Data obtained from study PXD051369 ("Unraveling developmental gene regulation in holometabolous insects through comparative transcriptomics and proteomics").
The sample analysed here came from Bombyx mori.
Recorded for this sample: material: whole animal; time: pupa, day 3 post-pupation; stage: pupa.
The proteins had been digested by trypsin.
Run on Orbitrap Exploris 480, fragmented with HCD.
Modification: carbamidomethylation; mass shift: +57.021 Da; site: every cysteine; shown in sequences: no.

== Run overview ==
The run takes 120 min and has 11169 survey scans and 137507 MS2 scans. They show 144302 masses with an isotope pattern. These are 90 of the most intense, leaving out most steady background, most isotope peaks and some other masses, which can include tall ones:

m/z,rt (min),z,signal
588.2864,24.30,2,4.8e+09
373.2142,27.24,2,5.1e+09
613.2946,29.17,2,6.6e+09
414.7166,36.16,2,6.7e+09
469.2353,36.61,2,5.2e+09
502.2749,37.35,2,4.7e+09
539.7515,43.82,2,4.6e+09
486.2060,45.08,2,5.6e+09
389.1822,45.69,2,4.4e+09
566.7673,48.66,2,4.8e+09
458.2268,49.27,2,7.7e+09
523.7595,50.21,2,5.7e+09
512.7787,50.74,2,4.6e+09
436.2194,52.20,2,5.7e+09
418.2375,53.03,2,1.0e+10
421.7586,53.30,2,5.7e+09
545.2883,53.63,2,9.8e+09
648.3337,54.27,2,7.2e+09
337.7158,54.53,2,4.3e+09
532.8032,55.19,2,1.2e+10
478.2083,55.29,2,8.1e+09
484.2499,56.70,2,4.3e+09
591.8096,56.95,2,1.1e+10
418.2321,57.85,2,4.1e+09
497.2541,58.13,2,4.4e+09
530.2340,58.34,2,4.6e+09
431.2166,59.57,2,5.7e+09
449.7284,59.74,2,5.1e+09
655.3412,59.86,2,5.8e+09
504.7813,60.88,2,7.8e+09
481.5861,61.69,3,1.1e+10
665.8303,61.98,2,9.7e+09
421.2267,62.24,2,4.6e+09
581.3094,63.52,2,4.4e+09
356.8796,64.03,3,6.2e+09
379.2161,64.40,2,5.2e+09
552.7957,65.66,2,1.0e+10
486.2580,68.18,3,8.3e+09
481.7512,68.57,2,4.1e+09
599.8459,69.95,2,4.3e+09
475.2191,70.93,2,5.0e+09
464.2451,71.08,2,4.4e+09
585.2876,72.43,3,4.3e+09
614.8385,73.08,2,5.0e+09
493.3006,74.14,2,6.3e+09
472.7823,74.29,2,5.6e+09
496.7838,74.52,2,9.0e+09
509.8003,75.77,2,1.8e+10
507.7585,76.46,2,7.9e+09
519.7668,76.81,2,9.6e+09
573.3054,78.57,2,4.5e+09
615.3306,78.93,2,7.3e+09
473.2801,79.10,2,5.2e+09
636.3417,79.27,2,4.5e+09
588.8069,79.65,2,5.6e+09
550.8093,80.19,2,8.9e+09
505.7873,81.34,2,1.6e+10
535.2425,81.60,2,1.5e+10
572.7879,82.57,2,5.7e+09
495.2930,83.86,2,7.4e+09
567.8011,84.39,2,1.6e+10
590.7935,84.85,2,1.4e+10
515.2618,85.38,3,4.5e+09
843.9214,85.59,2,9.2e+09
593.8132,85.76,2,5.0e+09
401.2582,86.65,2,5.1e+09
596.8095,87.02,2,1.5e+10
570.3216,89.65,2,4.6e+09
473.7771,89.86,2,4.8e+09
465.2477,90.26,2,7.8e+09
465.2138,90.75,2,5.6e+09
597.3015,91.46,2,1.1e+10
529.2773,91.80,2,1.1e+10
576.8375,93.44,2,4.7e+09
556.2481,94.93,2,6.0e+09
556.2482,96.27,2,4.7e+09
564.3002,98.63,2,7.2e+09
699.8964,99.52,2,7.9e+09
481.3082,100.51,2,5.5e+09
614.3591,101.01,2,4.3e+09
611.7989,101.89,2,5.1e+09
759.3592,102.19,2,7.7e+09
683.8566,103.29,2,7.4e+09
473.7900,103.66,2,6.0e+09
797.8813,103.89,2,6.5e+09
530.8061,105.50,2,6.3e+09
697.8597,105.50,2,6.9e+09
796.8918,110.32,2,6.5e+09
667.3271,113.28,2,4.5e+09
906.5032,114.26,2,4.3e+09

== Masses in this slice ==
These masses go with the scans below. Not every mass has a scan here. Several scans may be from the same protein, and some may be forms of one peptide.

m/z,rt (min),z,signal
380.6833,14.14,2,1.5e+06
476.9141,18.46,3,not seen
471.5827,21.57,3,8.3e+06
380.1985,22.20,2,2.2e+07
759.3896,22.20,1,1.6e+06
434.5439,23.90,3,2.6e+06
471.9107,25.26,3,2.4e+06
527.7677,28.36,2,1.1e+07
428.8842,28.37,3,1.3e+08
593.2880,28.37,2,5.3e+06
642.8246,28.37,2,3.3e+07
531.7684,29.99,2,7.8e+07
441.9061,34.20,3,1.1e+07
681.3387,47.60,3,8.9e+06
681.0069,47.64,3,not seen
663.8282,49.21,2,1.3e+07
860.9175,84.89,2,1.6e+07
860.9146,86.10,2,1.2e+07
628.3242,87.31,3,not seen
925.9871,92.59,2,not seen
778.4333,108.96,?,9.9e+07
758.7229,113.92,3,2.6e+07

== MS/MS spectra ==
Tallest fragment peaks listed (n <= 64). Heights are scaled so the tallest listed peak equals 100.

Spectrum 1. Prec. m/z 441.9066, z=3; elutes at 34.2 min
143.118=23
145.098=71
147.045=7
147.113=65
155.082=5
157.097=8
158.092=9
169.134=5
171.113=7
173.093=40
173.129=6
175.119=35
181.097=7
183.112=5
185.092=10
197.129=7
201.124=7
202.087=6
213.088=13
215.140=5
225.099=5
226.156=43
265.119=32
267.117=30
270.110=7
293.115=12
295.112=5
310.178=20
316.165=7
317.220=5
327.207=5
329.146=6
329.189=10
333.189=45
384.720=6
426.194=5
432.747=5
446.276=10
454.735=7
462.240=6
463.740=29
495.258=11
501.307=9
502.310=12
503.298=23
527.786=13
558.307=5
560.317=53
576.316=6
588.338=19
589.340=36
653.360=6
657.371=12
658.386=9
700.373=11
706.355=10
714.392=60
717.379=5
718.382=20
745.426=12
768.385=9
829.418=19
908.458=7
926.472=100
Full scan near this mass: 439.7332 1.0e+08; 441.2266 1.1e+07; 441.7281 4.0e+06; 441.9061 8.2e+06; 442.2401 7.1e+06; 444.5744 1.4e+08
Annotated peaks:
| m/z | ion |
|---|---|
| 175.119 | y1 +R |
| 333.189 | y3 +GT |
| 446.276 | y4 +I |
| 503.298 | y5 +G |
| 560.317 | y6 +G |
| 657.371 | y7 +P |
| 329.189 | y7(2+) |
| 714.392 | y8 +G |
| 829.418 | y9 +D |
| 926.472 | y10 +P |
| 463.740 | y10(2+) |
| 527.786 | y11(2+) +K |
| 576.316 | y12(2+) +P |
| 173.093 | b2 +AT |
| 158.092 | y1-17 |
| 316.165 | y3-17 |
| 908.458 | y10-18 |
| 454.735 | y10-18(2+) |
| 155.082 | b2-18 |
| 145.098 | a2 |
| 143.118 | GI-28 internal |
| 171.113 | GI internal |
| 185.092 | PD-28 internal |
| 213.088 | PD internal |
| 226.156 | PK internal |
| 270.110 | PDG internal |
| 495.258 | PKPDG internal |
What it could be:
1. ATPKPDGPGGIGTR, 0.99
From: RRM domain-containing protein (692750, A0A8R2C640)
Likely interfering peptide: YESPSGIK, 2+, precursor 440.72. Ions: y1 147.113, b2 293.115, y3 317.220, y5 501.307, y6 588.338, y7 717.379

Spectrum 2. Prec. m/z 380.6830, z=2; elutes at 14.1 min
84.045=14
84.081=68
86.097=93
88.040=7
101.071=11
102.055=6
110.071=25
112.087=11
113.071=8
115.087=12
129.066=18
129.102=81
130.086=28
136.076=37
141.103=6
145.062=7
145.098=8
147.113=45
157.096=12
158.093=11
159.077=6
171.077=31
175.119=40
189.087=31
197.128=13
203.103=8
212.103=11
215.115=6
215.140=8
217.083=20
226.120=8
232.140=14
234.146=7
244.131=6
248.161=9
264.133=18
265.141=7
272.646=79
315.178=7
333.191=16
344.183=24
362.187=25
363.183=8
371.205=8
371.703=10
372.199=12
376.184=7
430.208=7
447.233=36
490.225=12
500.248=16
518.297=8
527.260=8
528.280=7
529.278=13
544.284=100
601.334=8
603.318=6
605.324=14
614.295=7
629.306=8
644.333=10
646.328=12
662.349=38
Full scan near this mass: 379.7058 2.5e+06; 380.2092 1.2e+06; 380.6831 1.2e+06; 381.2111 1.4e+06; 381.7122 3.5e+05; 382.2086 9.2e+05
Annotated peaks:
| m/z | ion |
|---|---|
| 175.119 | y1 +R |
| 232.140 | y2 +G |
| 333.191 | y3 +T |
| 447.233 | y4 +N |
| 544.284 | y5 +P |
| 272.646 | y5(2+) |
| 217.083 | b2 +TD |
| 158.093 | y1-17 |
| 215.115 | y2-17 |
| 315.178 | y3-18 |
| 430.208 | y4-17 |
| 527.260 | y5-17 |
| 264.133 | y5-17(2+) |
| 189.087 | a2 |
| 88.040 | imm. D |
| 112.087 | imm. R-17 |
What it could be:
1. TDPNTGR, 0.99
From: RRM domain-containing protein (692750, A0A8R2C640)
Likely interfering peptide: VGSAAQTK, 2+, precursor 381.21. Ions: y1 147.113, b2 157.096, b3 244.131, y2 248.161, y5 518.297, y6 605.324, y7 662.349

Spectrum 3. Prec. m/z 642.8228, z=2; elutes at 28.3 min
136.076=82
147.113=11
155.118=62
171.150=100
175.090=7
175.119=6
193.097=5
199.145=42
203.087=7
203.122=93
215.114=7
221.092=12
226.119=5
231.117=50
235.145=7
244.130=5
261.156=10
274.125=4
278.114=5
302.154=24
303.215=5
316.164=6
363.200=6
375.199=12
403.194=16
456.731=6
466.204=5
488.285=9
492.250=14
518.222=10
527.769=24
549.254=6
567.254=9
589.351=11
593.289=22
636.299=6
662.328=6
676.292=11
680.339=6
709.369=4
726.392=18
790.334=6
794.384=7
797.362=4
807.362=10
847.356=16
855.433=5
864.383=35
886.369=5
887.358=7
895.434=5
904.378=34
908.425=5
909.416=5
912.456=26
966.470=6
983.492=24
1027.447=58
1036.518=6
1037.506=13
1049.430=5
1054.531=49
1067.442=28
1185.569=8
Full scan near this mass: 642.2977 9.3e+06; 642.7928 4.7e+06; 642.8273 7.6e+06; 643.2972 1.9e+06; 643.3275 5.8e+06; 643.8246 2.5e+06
Annotated peaks:
| m/z | ion |
|---|---|
| 147.113 | y1 +K |
| 261.156 | y2 +N |
| 375.199 | y3 +N |
| 488.285 | y4 +I |
| 726.392 | y6 +HT |
| 855.433 | y7 +E |
| 912.456 | y8 +G |
| 456.731 | y8(2+) |
| 983.492 | y9 +A |
| 492.250 | y9(2+) |
| 1054.531 | y10 +A |
| 527.769 | y10(2+) |
| 1185.569 | y11 +M |
| 593.289 | y11(2+) |
| 231.117 | b2 +VM |
| 302.154 | b3 +A |
| 797.362 | b8 |
| 244.130 | y2-17 |
| 709.369 | y6-17 |
| 895.434 | y8-17 |
| 966.470 | y9-17 |
| 1036.518 | y10-18 |
| 1037.506 | y10-17 |
| 203.122 | a2 |
| 274.125 | MAA internal |
What it could be:
1. VMAAGEHTINNK, 0.99
From: RRM domain-containing protein (692750, A0A8R2C640)

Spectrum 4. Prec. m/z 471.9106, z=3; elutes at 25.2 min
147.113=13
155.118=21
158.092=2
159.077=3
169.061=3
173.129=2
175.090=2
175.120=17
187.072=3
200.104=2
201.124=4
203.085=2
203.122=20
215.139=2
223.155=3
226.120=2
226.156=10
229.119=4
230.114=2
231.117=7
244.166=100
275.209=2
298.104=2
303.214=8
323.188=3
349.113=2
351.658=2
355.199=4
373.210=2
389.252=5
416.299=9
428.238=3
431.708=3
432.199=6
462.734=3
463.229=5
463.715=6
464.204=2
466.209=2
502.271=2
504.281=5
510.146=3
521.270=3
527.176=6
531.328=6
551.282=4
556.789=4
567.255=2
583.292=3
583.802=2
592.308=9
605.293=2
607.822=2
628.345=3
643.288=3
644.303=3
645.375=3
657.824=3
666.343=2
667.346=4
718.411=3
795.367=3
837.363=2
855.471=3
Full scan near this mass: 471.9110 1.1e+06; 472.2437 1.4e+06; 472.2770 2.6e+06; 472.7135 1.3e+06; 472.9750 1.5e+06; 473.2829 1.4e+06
Against scan 3, this peptide measures about 129.08 Da heavier. Recurring here: scan 3's b2 and y1. Moved by the same mass, divided by the ion's charge: scan 3's y3 to 504.281 (y4 here), y6 to 855.471 (y7 here), y8(2+) to 521.270 (y9(2+) here), y9(2+) to 556.789 (y10(2+) here), y10(2+) to 592.308 (y11(2+) here).
Annotated peaks:
| m/z | ion |
|---|---|
| 147.113 | y1 +K |
| 275.209 | y2 +K |
| 389.252 | y3 +N |
| 504.281 | y4 +N(deam) |
| 718.411 | y6 +TI |
| 855.471 | y7 +H |
| 428.238 | y7(2+) |
| 521.270 | y9(2+) +GE |
| 556.789 | y10(2+) +A |
| 592.308 | y11(2+) +A |
| 657.824 | y12(2+) +M |
| 231.117 | b2 +VM |
| 203.122 | a2 |
| 200.104 | AAG internal |
What it could be:
1. VMAAGEHTIN(deam)NKK, 0.85
2. VMAAGEHTINN(deam)KK, 0.10
From: RRM domain-containing protein (692750, A0A8R2C640)

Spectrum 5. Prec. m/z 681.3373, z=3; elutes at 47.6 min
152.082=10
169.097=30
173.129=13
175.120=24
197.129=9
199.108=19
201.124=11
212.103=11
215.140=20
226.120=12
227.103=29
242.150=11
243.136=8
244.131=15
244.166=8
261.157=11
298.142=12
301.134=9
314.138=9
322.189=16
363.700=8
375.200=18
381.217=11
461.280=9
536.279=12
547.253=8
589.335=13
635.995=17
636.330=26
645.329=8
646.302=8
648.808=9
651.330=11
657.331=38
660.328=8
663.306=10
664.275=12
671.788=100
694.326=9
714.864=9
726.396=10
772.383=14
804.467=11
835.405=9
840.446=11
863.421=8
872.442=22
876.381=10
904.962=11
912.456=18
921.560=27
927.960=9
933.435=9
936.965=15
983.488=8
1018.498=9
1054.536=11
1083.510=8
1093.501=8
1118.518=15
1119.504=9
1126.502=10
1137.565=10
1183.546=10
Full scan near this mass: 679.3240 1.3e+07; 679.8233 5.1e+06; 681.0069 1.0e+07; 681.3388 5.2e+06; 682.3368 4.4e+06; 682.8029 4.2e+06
Annotated peaks:
| m/z | ion |
|---|---|
| 261.157 | y2 +NK |
| 375.200 | y3 +N |
| 589.335 | y5 +TI |
| 726.396 | y6 +H |
| 363.700 | y6(2+) |
| 912.456 | y8 +GE |
| 983.488 | y9 +A |
| 1054.536 | y10 +A |
| 714.864 | y13(2+) +KVM(ox) |
| 772.383 | y14(2+) +D |
| 872.442 | y16(2+) +SI |
| 936.965 | y17(2+) +E |
| 657.331 | y18(3+) +P |
| 169.097 | b2 +AP |
| 298.142 | b3 +E |
| 840.446 | b8 |
| 244.131 | y2-17 |
| 1137.565 | y11-64 |
| 1183.546 | y11-18 |
| 904.962 | y17-64(2+) |
| 927.960 | y17-18(2+) |
| 314.138 | PES internal |
What it could be:
1. APESIDKVM(ox)AAGEHTINNK picked at isotope +1, 0.99
From: RRM domain-containing protein (692750, A0A8R2C640)

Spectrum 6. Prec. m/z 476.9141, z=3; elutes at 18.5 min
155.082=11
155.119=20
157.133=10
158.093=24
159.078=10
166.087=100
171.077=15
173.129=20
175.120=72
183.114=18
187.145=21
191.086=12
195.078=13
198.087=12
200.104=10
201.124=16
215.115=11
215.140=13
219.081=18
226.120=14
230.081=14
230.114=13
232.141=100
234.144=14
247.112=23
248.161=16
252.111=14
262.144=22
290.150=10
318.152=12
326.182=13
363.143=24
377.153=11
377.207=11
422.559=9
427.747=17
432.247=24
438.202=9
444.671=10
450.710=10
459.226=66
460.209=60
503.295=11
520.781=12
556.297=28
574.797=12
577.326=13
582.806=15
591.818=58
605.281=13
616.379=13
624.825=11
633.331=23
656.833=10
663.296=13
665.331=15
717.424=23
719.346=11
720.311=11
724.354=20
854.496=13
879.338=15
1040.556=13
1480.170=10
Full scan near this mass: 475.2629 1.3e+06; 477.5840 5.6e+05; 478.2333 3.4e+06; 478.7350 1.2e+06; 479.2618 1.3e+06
Annotated peaks:
| m/z | ion |
|---|---|
| 503.295 | y4 |
| 616.379 | y5 +I |
| 717.424 | y6 +T |
| 854.496 | y7 +H |
| 427.747 | y7(2+) |
| 1040.556 | y9 +GE |
| 520.781 | y9(2+) |
| 556.297 | y10(2+) +A |
| 591.818 | y11(2+) +A |
| 665.331 | y12(2+) +M(ox) |
| 247.112 | b2 +VM(ox) |
| 318.152 | b3 +A |
| 582.806 | y11-18(2+) |
| 183.114 | b2-64 |
| 290.150 | a3 |
| 200.104 | AAG internal |
What it could be:
1. VM(ox)AAGEHTINNKK, 0.99
From: RRM domain-containing protein (692750, A0A8R2C640)

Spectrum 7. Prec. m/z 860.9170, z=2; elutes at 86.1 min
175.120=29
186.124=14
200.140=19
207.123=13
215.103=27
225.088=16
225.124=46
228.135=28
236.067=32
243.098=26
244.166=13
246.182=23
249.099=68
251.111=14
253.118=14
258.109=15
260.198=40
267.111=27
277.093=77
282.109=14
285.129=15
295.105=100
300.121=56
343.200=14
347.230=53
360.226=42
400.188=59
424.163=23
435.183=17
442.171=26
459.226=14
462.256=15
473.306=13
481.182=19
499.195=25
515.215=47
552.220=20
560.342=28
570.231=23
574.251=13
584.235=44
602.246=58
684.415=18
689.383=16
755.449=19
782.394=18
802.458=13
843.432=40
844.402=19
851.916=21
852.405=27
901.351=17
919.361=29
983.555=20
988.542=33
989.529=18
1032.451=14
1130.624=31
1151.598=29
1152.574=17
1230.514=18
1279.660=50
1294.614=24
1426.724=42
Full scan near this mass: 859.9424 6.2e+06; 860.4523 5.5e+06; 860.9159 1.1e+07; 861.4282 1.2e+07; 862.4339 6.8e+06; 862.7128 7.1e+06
Annotated peaks:
| m/z | ion |
|---|---|
| 246.182 | y2 +VK |
| 360.226 | y3 +N |
| 473.306 | y4 +I |
| 560.342 | y5 +S |
| 689.383 | y6 +E |
| 988.542 | y9 +GEI |
| 1151.598 | y10 +Y |
| 1279.660 | y12 +GA |
| 1426.724 | y13 +F |
| 782.394 | y14(2+) +H |
| 295.105 | b2 +(ac)-DH |
| 442.171 | b3 +F |
| 499.195 | b4 +G |
| 570.231 | b5 +A |
| 919.361 | b8 +YGE |
| 1032.451 | b9 +I |
| 343.200 | y3-17 |
| 277.093 | b2-18 |
| 424.163 | b3-18 |
| 481.182 | b4-18 |
| 552.220 | b5-18 |
| 901.351 | b8-18 |
| 1230.514 | b11-18 |
| 267.111 | a2 |
| 851.916 | p-18(2+) |
| 852.405 | p-17(2+) |
| 200.140 | IN-28 internal |
| 228.135 | IN internal |
What it could be:
1. (ac)-DHFGAYGEIESINVK, 0.80
From: RRM domain-containing protein (692750, A0A8R2C640), if the peptide is right

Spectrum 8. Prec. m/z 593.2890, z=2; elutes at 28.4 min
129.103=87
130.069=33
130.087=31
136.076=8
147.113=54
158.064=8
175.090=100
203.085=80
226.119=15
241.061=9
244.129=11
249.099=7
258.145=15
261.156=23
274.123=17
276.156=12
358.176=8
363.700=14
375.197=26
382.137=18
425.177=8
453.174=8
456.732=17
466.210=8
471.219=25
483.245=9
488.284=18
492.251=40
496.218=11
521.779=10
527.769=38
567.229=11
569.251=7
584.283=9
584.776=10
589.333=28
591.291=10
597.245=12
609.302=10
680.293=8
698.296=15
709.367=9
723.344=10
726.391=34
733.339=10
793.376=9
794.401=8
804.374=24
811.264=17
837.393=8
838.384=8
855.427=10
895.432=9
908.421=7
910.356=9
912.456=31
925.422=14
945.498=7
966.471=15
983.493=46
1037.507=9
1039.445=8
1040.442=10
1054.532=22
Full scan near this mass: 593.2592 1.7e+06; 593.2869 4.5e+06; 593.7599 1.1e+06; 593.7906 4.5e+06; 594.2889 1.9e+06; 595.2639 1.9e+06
Relative to scan 3, the neutral mass is about 99.07 Da lighter. The two peak together, so the shorter may have broken off the longer in the ion source. Shared peaks include that scan's y6, y7, y8, y8(2+), y9, y9(2+), y10 and y10(2+). Shifted by that mass: that scan's b3 to 203.085 (b2 here), b8 to 698.296 (b7 here).
Annotated peaks:
| m/z | ion |
|---|---|
| 147.113 | y1 +K |
| 261.156 | y2 +N |
| 375.197 | y3 +N |
| 488.284 | y4 +I |
| 589.333 | y5 +T |
| 726.391 | y6 +H |
| 363.700 | y6(2+) |
| 855.427 | y7 +E |
| 912.456 | y8 +G |
| 456.732 | y8(2+) |
| 983.493 | y9 +A |
| 492.251 | y9(2+) |
| 1054.532 | y10 +A |
| 527.769 | y10(2+) |
| 203.085 | b2 +MA |
| 274.123 | b3 +A |
| 597.245 | b6 +GEH |
| 698.296 | b7 +T |
| 925.422 | b9 +IN |
| 129.103 | y1-18 |
| 130.087 | y1-17 |
| 244.129 | y2-17 |
| 358.176 | y3-17 |
| 709.367 | y6-17 |
| 895.432 | y8-17 |
| 966.471 | y9-17 |
| 483.245 | y9-18(2+) |
| 1037.507 | y10-17 |
| 793.376 | b8-18 |
| 175.090 | a2 |
| 569.251 | a6 |
| 584.283 | p-18(2+) |
| 584.776 | p-17(2+) |
| 425.177 | GEHT internal |
What it could be:
1. MAAGEHTINNK, 0.99
From: RRM domain-containing protein (692750, A0A8R2C640)

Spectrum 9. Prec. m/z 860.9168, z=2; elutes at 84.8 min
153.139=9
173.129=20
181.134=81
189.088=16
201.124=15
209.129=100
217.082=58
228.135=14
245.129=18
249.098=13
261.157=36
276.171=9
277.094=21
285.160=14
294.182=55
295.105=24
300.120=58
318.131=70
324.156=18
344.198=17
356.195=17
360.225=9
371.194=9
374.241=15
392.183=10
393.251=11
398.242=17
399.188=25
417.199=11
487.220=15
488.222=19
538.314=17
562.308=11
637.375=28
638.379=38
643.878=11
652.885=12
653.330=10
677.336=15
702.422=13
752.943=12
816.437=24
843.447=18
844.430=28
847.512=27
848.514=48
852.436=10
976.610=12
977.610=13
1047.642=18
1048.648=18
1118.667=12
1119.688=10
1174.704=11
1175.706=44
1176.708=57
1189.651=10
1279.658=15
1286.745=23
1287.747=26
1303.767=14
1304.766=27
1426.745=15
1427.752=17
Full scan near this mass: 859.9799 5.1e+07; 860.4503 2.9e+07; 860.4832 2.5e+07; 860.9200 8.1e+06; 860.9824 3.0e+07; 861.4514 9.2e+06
Annotated peaks: none
What it could be: unidentified

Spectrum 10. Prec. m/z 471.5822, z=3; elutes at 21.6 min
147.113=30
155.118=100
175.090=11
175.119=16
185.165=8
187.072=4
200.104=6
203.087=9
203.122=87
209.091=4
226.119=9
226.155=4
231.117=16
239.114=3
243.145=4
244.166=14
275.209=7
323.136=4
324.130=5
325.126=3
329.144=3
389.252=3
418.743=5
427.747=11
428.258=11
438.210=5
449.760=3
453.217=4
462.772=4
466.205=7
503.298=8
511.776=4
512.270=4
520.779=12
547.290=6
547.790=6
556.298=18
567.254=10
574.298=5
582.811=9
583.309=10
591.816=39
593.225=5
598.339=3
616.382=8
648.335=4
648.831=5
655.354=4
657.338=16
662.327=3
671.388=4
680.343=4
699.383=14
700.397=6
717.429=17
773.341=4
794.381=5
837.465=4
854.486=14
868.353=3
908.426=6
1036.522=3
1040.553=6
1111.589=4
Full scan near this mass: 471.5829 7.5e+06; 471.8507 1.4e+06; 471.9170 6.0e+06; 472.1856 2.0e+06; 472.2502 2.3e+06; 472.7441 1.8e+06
Compared with scan 4, this peptide measures about 0.99 Da lighter. The peaks in common include scan 4's b2, y1, y2 and y3. Moved by the same mass, divided by the ion's charge: scan 4's y4 to 503.298, y6 to 717.429, y7 to 854.486, y7(2+) to 427.747, y9(2+) to 520.779.
Annotated peaks:
| m/z | ion |
|---|---|
| 147.113 | y1 +K |
| 275.209 | y2 +K |
| 389.252 | y3 +N |
| 503.298 | y4 +N |
| 616.382 | y5 +I |
| 717.429 | y6 +T |
| 854.486 | y7 +H |
| 427.747 | y7(2+) |
| 1040.553 | y9 +GE |
| 520.779 | y9(2+) |
| 1111.589 | y10 +A |
| 556.298 | y10(2+) |
| 591.816 | y11(2+) +A |
| 657.338 | y12(2+) +M |
| 231.117 | b2 +VM |
| 700.397 | y6-17 |
| 837.465 | y7-17 |
| 418.743 | y7-18(2+) |
| 511.776 | y9-18(2+) |
| 512.270 | y9-17(2+) |
| 547.290 | y10-18(2+) |
| 547.790 | y10-17(2+) |
| 582.811 | y11-18(2+) |
| 583.309 | y11-17(2+) |
| 648.335 | y12-18(2+) |
| 648.831 | y12-17(2+) |
| 203.122 | a2 |
| 175.090 | MA-28 internal |
| 187.072 | GE internal |
| 200.104 | AAG internal |
| 203.087 | MA internal |
| 239.114 | HT internal |
| 243.145 | NK internal |
| 324.130 | GEH internal |
| 329.144 | AAGE internal |
What it could be:
1. VMAAGEHTINNKK, 0.99
From: RRM domain-containing protein (692750, A0A8R2C640)

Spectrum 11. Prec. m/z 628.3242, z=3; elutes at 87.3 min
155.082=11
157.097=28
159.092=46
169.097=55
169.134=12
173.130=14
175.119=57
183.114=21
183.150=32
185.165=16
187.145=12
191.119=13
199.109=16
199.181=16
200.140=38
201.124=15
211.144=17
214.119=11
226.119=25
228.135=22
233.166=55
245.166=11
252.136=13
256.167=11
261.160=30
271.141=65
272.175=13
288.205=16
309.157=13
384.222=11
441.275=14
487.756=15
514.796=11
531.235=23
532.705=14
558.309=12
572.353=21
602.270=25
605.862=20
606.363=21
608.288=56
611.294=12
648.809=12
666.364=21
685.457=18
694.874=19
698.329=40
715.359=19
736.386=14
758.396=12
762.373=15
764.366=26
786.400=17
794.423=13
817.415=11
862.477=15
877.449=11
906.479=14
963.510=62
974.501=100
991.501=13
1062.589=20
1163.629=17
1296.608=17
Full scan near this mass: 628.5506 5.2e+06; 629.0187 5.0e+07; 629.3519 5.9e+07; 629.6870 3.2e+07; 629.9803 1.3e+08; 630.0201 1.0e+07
Annotated peaks:
| m/z | ion |
|---|---|
| 175.119 | y1 +R |
| 288.205 | y2 +L |
| 991.501 | y8 |
| 1296.608 | y10 +SW(diox) |
| 648.809 | y10(2+) |
| 762.373 | y13(2+) +GGL |
| 261.160 | b2 +LF |
| 233.166 | a2 |
| 159.092 | imm. W |
What it could be:
1. LFVGGLSW(diox)ETTDKELR, 0.40
From: RRM domain-containing protein (692750, A0A8R2C640), if the peptide is right

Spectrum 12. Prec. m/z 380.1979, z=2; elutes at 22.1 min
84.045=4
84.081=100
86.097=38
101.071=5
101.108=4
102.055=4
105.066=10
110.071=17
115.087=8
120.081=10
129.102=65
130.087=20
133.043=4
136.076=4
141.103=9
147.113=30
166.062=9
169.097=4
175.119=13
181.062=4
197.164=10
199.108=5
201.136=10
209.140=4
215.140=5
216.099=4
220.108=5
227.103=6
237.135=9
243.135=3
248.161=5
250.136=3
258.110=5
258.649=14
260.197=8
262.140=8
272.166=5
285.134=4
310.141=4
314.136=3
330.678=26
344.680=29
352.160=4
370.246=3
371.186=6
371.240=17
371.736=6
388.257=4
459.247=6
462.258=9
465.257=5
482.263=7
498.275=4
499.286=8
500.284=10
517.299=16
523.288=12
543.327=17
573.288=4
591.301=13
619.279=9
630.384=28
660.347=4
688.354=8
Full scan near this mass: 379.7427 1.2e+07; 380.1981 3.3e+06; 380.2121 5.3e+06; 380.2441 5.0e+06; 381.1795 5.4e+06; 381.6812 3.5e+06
Annotated peaks:
| m/z | ion |
|---|---|
| 147.113 | y1 +K |
| 262.140 | y2 +D |
| 462.258 | y4 +SI |
| 591.301 | y5 +E |
| 688.354 | y6 +P |
| 344.680 | y6(2+) |
| 169.097 | b2 +AP |
| 129.102 | y1-18 |
| 130.087 | y1-17 |
| 573.288 | y5-18 |
| 141.103 | a2 |
| 314.136 | PES internal |
| 84.045 | imm. E-18 |
| 84.081 | imm. K-17 |
| 86.097 | imm. L/I |
| 101.108 | imm. K |
| 102.055 | imm. E |
What it could be:
1. APESIDK, 0.98
From: RRM domain-containing protein (692750, A0A8R2C640)

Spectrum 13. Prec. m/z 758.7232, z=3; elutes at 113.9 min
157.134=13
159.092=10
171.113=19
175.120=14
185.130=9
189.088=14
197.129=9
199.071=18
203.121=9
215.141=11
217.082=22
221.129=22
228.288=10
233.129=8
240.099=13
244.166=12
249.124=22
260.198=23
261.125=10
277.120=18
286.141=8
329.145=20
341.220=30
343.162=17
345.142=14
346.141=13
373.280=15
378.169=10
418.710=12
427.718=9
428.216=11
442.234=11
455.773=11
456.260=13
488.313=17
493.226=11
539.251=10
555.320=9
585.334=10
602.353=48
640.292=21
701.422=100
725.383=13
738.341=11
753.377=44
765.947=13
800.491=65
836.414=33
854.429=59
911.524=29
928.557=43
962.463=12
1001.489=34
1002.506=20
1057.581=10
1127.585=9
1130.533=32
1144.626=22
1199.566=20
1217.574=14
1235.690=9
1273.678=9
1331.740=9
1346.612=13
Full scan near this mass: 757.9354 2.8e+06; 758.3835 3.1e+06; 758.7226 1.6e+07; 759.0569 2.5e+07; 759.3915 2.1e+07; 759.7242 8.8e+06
Annotated peaks:
| m/z | ion |
|---|---|
| 260.198 | y2 +LK |
| 373.280 | y3 +L |
| 488.313 | y4 +D |
| 602.353 | y5 +N |
| 701.422 | y6 +V |
| 800.491 | y7 +V |
| 928.557 | y8 +Q |
| 1057.581 | y9 +E |
| 1144.626 | y10 +S |
| 1273.678 | y11 +E |
| 493.226 | b4 |
| 640.292 | b5 +F |
| 753.377 | b6 +I |
| 854.429 | b7 +T |
| 427.718 | b7(2+) |
| 1001.489 | b8 +F |
| 1130.533 | b9 +E |
| 1217.574 | b10 +S |
| 1346.612 | b11 +E |
| 585.334 | y5-17 |
| 911.524 | y8-17 |
| 455.773 | y8-18(2+) |
| 456.260 | y8-17(2+) |
| 1127.585 | y10-17 |
| 836.414 | b7-18 |
| 418.710 | b7-18(2+) |
| 1199.566 | b10-18 |
| 725.383 | a6 |
| 189.088 | ES-28 internal |
| 197.129 | IT-18 internal |
| 199.071 | ES-18 internal |
| 215.141 | IT internal |
| 217.082 | ES internal |
| 221.129 | TF-28 internal |
| 249.124 | TF internal |
| 277.120 | FE internal |
| 329.145 | VND internal |
| 343.162 | NDL internal |
| 345.142 | SEQ internal |
| 378.169 | TFE internal |
| 428.216 | VVND internal |
| 442.234 | VNDL internal |
What it could be:
1. KGFCFITFESEQVVNDLLK, 0.99
From: RRM domain-containing protein (692750, A0A8R2C640)

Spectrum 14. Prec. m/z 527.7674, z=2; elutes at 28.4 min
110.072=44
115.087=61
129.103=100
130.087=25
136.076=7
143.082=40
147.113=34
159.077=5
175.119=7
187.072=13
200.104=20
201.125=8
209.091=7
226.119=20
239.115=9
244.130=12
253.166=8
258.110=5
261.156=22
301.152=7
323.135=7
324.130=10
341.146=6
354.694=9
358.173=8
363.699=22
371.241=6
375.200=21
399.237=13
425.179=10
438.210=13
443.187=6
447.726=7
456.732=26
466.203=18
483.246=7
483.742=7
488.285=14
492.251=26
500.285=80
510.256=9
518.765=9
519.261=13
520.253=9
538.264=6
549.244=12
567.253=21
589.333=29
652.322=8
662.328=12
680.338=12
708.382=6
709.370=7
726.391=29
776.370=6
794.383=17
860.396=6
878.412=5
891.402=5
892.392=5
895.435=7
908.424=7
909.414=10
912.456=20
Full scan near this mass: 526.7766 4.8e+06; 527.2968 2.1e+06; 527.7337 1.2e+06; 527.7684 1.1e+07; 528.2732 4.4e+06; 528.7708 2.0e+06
Compared with scan 8, this peptide measures about 131.04 Da lighter. The two peak together, so the shorter may have broken off the longer in the ion source. Shared peaks include scan 8's y3, y4, y5, y6, y6(2+), y8, y8(2+) and y9(2+). Shifted by that mass: that scan's b3 to 143.082 (b2 here), b6 to 466.203 (b5 here), b7 to 567.253 (b6 here), b9 to 794.383 (b8 here).
Annotated peaks:
| m/z | ion |
|---|---|
| 147.113 | y1 +K |
| 261.156 | y2 +N |
| 375.200 | y3 +N |
| 488.285 | y4 +I |
| 589.333 | y5 +T |
| 726.391 | y6 +H |
| 363.699 | y6(2+) |
| 912.456 | y8 +GE |
| 456.732 | y8(2+) |
| 492.251 | y9(2+) +A |
| 143.082 | b2 +AA |
| 200.104 | b3 +G |
| 466.203 | b5 +EH |
| 567.253 | b6 +T |
| 680.338 | b7 +I |
| 794.383 | b8 +N |
| 908.424 | b9 +N |
| 129.103 | y1-18 |
| 130.087 | y1-17 |
| 244.130 | y2-17 |
| 358.173 | y3-17 |
| 708.382 | y6-18 |
| 709.370 | y6-17 |
| 354.694 | y6-18(2+) |
| 895.435 | y8-17 |
| 447.726 | y8-18(2+) |
| 483.246 | y9-18(2+) |
| 483.742 | y9-17(2+) |
| 549.244 | b6-18 |
| 662.328 | b7-18 |
| 776.370 | b8-18 |
| 891.402 | b9-17 |
| 115.087 | a2 |
| 438.210 | a5 |
| 518.765 | p-18(2+) |
| 519.261 | p-17(2+) |
| 159.077 | GE-28 internal |
| 187.072 | GE internal |
| 239.115 | HT internal |
| 258.110 | AGE internal |
| 324.130 | GEH internal |
| 425.179 | GEHT internal |
| 110.072 | imm. H |
What it could be:
1. AAGEHTINNK, 0.99
From: RRM domain-containing protein (692750, A0A8R2C640)

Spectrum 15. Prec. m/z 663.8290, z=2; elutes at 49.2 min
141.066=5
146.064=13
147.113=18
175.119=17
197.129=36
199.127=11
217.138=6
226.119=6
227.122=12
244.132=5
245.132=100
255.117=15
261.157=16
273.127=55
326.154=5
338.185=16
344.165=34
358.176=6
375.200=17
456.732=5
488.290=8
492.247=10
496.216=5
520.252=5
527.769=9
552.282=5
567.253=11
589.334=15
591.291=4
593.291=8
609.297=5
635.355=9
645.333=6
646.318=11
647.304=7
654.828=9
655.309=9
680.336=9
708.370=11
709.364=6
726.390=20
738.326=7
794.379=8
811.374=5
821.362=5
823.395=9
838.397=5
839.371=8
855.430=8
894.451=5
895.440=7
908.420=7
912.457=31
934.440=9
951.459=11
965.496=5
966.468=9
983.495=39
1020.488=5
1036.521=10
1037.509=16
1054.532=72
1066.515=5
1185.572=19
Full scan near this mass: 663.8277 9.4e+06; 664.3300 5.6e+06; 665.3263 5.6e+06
Against scan 3, this peptide measures about 42.01 Da heavier. Recurring here: scan 3's y8, y8(2+), y9, y9(2+), y10, y10(2+), y11 and y11(2+). Shifted by that mass: scan 3's b2 to 273.127, b3 to 344.165, b8 to 839.371.
Annotated peaks:
| m/z | ion |
|---|---|
| 147.113 | y1 +K |
| 261.157 | y2 +N |
| 375.200 | y3 +N |
| 589.334 | y5 +TI |
| 726.390 | y6 +H |
| 855.430 | y7 +E |
| 912.457 | y8 +G |
| 456.732 | y8(2+) |
| 983.495 | y9 +A |
| 492.247 | y9(2+) |
| 1054.532 | y10 +A |
| 527.769 | y10(2+) |
| 1185.572 | y11 +M |
| 593.291 | y11(2+) |
| 273.127 | b2 +(ac)-VM |
| 344.165 | b3 +A |
| 738.326 | b7 |
| 839.371 | b8 +T |
| 244.132 | y2-17 |
| 358.176 | y3-17 |
| 709.364 | y6-17 |
| 894.451 | y8-18 |
| 966.468 | y9-17 |
| 1036.521 | y10-18 |
| 1037.509 | y10-17 |
| 255.117 | b2-18 |
| 326.154 | b3-18 |
| 821.362 | b8-18 |
| 934.440 | b9-18 |
| 245.132 | a2 |
| 811.374 | a8 |
| 654.828 | p-18(2+) |
| 655.309 | p-17(2+) |
What it could be:
1. (ac)-VMAAGEHTINNK, 0.80
From: RRM domain-containing protein (692750, A0A8R2C640), if the peptide is right

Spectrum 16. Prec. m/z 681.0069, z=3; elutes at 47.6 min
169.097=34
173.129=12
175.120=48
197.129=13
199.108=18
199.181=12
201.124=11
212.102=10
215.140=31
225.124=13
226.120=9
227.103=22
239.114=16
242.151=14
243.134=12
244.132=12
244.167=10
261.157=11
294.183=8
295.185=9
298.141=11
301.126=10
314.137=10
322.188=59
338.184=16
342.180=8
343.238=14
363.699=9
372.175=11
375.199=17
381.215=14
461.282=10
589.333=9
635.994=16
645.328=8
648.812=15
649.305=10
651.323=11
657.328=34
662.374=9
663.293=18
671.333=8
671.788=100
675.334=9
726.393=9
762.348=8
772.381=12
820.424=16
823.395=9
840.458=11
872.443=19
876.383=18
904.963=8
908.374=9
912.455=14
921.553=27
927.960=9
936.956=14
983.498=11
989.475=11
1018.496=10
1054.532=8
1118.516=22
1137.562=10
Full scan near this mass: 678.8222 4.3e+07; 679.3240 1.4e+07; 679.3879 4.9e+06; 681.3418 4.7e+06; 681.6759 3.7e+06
Against scan 3, this peptide measures about 756.37 Da heavier. Shared peaks include scan 3's y2, y3, y6, y8, y9 and y10.
Annotated peaks:
| m/z | ion |
|---|---|
| 261.157 | y2 +NK |
| 375.199 | y3 +N |
| 589.333 | y5 +TI |
| 726.393 | y6 +H |
| 363.699 | y6(2+) |
| 912.455 | y8 +GE |
| 983.498 | y9 +A |
| 1054.532 | y10 +A |
| 772.381 | y14(2+) |
| 872.443 | y16(2+) +SI |
| 936.956 | y17(2+) +E |
| 657.328 | y18(3+) +P |
| 169.097 | b2 +AP |
| 298.141 | b3 +E |
| 840.458 | b8 |
| 244.132 | y2-17 |
| 1137.562 | y11-64 |
| 904.963 | y17-64(2+) |
| 927.960 | y17-18(2+) |
| 649.305 | b13-18(2+) |
| 675.334 | p-17(3+) |
| 314.137 | PES internal |
| 342.180 | INN internal |
What it could be:
1. APESIDKVM(ox)AAGEHTINNK, 0.99
From: RRM domain-containing protein (692750, A0A8R2C640)

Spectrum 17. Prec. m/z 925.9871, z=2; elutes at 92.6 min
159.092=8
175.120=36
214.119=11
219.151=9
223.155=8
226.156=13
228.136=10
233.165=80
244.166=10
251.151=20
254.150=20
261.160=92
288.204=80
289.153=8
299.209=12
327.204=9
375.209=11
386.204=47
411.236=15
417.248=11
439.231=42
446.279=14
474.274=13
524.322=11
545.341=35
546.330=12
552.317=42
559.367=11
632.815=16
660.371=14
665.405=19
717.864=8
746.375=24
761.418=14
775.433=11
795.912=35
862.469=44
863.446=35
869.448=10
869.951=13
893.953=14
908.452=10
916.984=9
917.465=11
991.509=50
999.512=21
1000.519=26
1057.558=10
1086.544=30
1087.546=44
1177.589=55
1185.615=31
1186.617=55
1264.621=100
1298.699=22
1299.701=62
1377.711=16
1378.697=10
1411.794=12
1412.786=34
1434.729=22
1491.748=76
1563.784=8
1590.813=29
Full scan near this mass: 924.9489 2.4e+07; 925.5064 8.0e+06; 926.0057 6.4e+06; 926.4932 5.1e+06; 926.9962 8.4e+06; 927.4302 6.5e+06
Annotated peaks:
| m/z | ion |
|---|---|
| 175.120 | y1 +R |
| 288.204 | y2 +L |
| 545.341 | y4 +KE |
| 660.371 | y5 +D |
| 761.418 | y6 +T |
| 862.469 | y7 +T |
| 991.509 | y8 +E |
| 1177.589 | y9 +W |
| 1264.621 | y10 +S |
| 632.815 | y10(2+) |
| 1377.711 | y11 +L |
| 1491.748 | y13 +GG |
| 746.375 | y13(2+) |
| 1590.813 | y14 +V |
| 795.912 | y14(2+) |
| 869.448 | y15(2+) +F |
| 261.160 | b2 +LF |
| 417.248 | b4 +VG |
| 474.274 | b5 +G |
| 1434.729 | b13 |
| 717.864 | b13(2+) |
| 1563.784 | b14 +E |
| 233.165 | a2 |
| 446.279 | a5 |
| 916.984 | p-18(2+) |
| 917.465 | p-17(2+) |
| 214.119 | VGG internal |
| 228.136 | GGL internal |
| 327.204 | VGGL internal |
| 159.092 | imm. W |
| 869.951 | y15(2+) M+1 |
What it could be:
1. LFVGGLSWETTDKELR, 0.99
From: RRM domain-containing protein (692750, A0A8R2C640)

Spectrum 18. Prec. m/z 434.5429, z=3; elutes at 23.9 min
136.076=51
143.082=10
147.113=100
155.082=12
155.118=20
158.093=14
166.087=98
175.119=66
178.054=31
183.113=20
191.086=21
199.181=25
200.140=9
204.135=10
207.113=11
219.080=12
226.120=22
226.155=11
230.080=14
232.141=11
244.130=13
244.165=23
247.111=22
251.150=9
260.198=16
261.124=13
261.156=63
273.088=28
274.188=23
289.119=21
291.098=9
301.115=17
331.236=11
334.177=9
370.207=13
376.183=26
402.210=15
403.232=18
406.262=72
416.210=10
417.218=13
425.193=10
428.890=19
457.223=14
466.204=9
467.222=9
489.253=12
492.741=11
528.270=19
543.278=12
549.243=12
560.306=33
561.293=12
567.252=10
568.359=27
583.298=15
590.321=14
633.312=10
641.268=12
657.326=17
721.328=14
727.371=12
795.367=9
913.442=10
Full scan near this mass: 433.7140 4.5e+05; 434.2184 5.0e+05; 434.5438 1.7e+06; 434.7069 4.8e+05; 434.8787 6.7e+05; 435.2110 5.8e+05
Relative to scan 6, this peptide measures about 127.11 Da lighter. Shared peaks include that scan's b2. Moved by the same mass, divided by the ion's charge: scan 6's y4 to 376.183 (y3 here), y6 to 590.321 (y5 here), y7 to 727.371 (y6 here), y9 to 913.442 (y8 here), y9(2+) to 457.223 (y8(2+) here).
Annotated peaks:
| m/z | ion |
|---|---|
| 147.113 | y1 +K |
| 261.156 | y2 +N |
| 376.183 | y3 +N(deam) |
| 590.321 | y5 +TI |
| 727.371 | y6 +H |
| 913.442 | y8 +GE |
| 457.223 | y8(2+) |
| 492.741 | y9(2+) +A |
| 247.111 | b2 +VM(ox) |
| 244.130 | y2-17 |
| 183.113 | b2-64 |
| 467.222 | HTIN(deam) internal |
What it could be:
1. VM(ox)AAGEHTIN(deam)NK, 0.95
2. VM(ox)AAGEHTINN(deam)K, 0.05
From: RRM domain-containing protein (692750, A0A8R2C640)

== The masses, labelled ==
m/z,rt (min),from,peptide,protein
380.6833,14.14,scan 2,TDPNTGR,RRM domain-containing protein (A0A8R2C640)
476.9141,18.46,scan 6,VM(ox)AAGEHTINNKK,RRM domain-containing protein (A0A8R2C640)
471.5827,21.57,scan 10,VMAAGEHTINNKK,RRM domain-containing protein (A0A8R2C640)
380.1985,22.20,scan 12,APESIDK,RRM domain-containing protein (A0A8R2C640)
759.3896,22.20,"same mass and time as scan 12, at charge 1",APESIDK,RRM domain-containing protein (A0A8R2C640)
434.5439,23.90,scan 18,VM(ox)AAGEHTIN(deam)NK (site uncertain),RRM domain-containing protein (A0A8R2C640)
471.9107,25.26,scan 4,VMAAGEHTIN(deam)NKK (site uncertain),RRM domain-containing protein (A0A8R2C640)
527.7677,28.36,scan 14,AAGEHTINNK,RRM domain-containing protein (A0A8R2C640)
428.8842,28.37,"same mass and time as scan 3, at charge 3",VMAAGEHTINNK,RRM domain-containing protein (A0A8R2C640)
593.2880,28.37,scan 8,MAAGEHTINNK,RRM domain-containing protein (A0A8R2C640)
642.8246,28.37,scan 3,VMAAGEHTINNK,RRM domain-containing protein (A0A8R2C640)
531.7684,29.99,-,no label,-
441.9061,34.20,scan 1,ATPKPDGPGGIGTR,RRM domain-containing protein (A0A8R2C640)
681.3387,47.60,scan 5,APESIDKVM(ox)AAGEHTINNK picked at isotope +1,RRM domain-containing protein (A0A8R2C640)
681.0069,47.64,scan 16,APESIDKVM(ox)AAGEHTINNK,RRM domain-containing protein (A0A8R2C640)
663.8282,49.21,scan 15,(ac)-VMAAGEHTINNK (uncertain),"RRM domain-containing protein (A0A8R2C640), if the peptide is right"
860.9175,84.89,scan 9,no label,-
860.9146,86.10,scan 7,(ac)-DHFGAYGEIESINVK (uncertain),"RRM domain-containing protein (A0A8R2C640), if the peptide is right"
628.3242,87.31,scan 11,LFVGGLSW(diox)ETTDKELR (only a guess),"RRM domain-containing protein (A0A8R2C640), if the peptide is right"
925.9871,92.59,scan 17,LFVGGLSWETTDKELR,RRM domain-containing protein (A0A8R2C640)
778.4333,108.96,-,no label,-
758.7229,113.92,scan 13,KGFCFITFESEQVVNDLLK,RRM domain-containing protein (A0A8R2C640)

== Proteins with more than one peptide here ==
- Scans 1, 2, 3, 4, 5, 6, 8, 10, 12, 13, 14, 16, 17 and 18: 10 peptides of RRM domain-containing protein (692750, A0A8R2C640). These scans cover residues 45-60, 76-82, 93-112, 164-182 and 198-211 of its 324 residues. Scans 7, 11 and 15 may belong here too.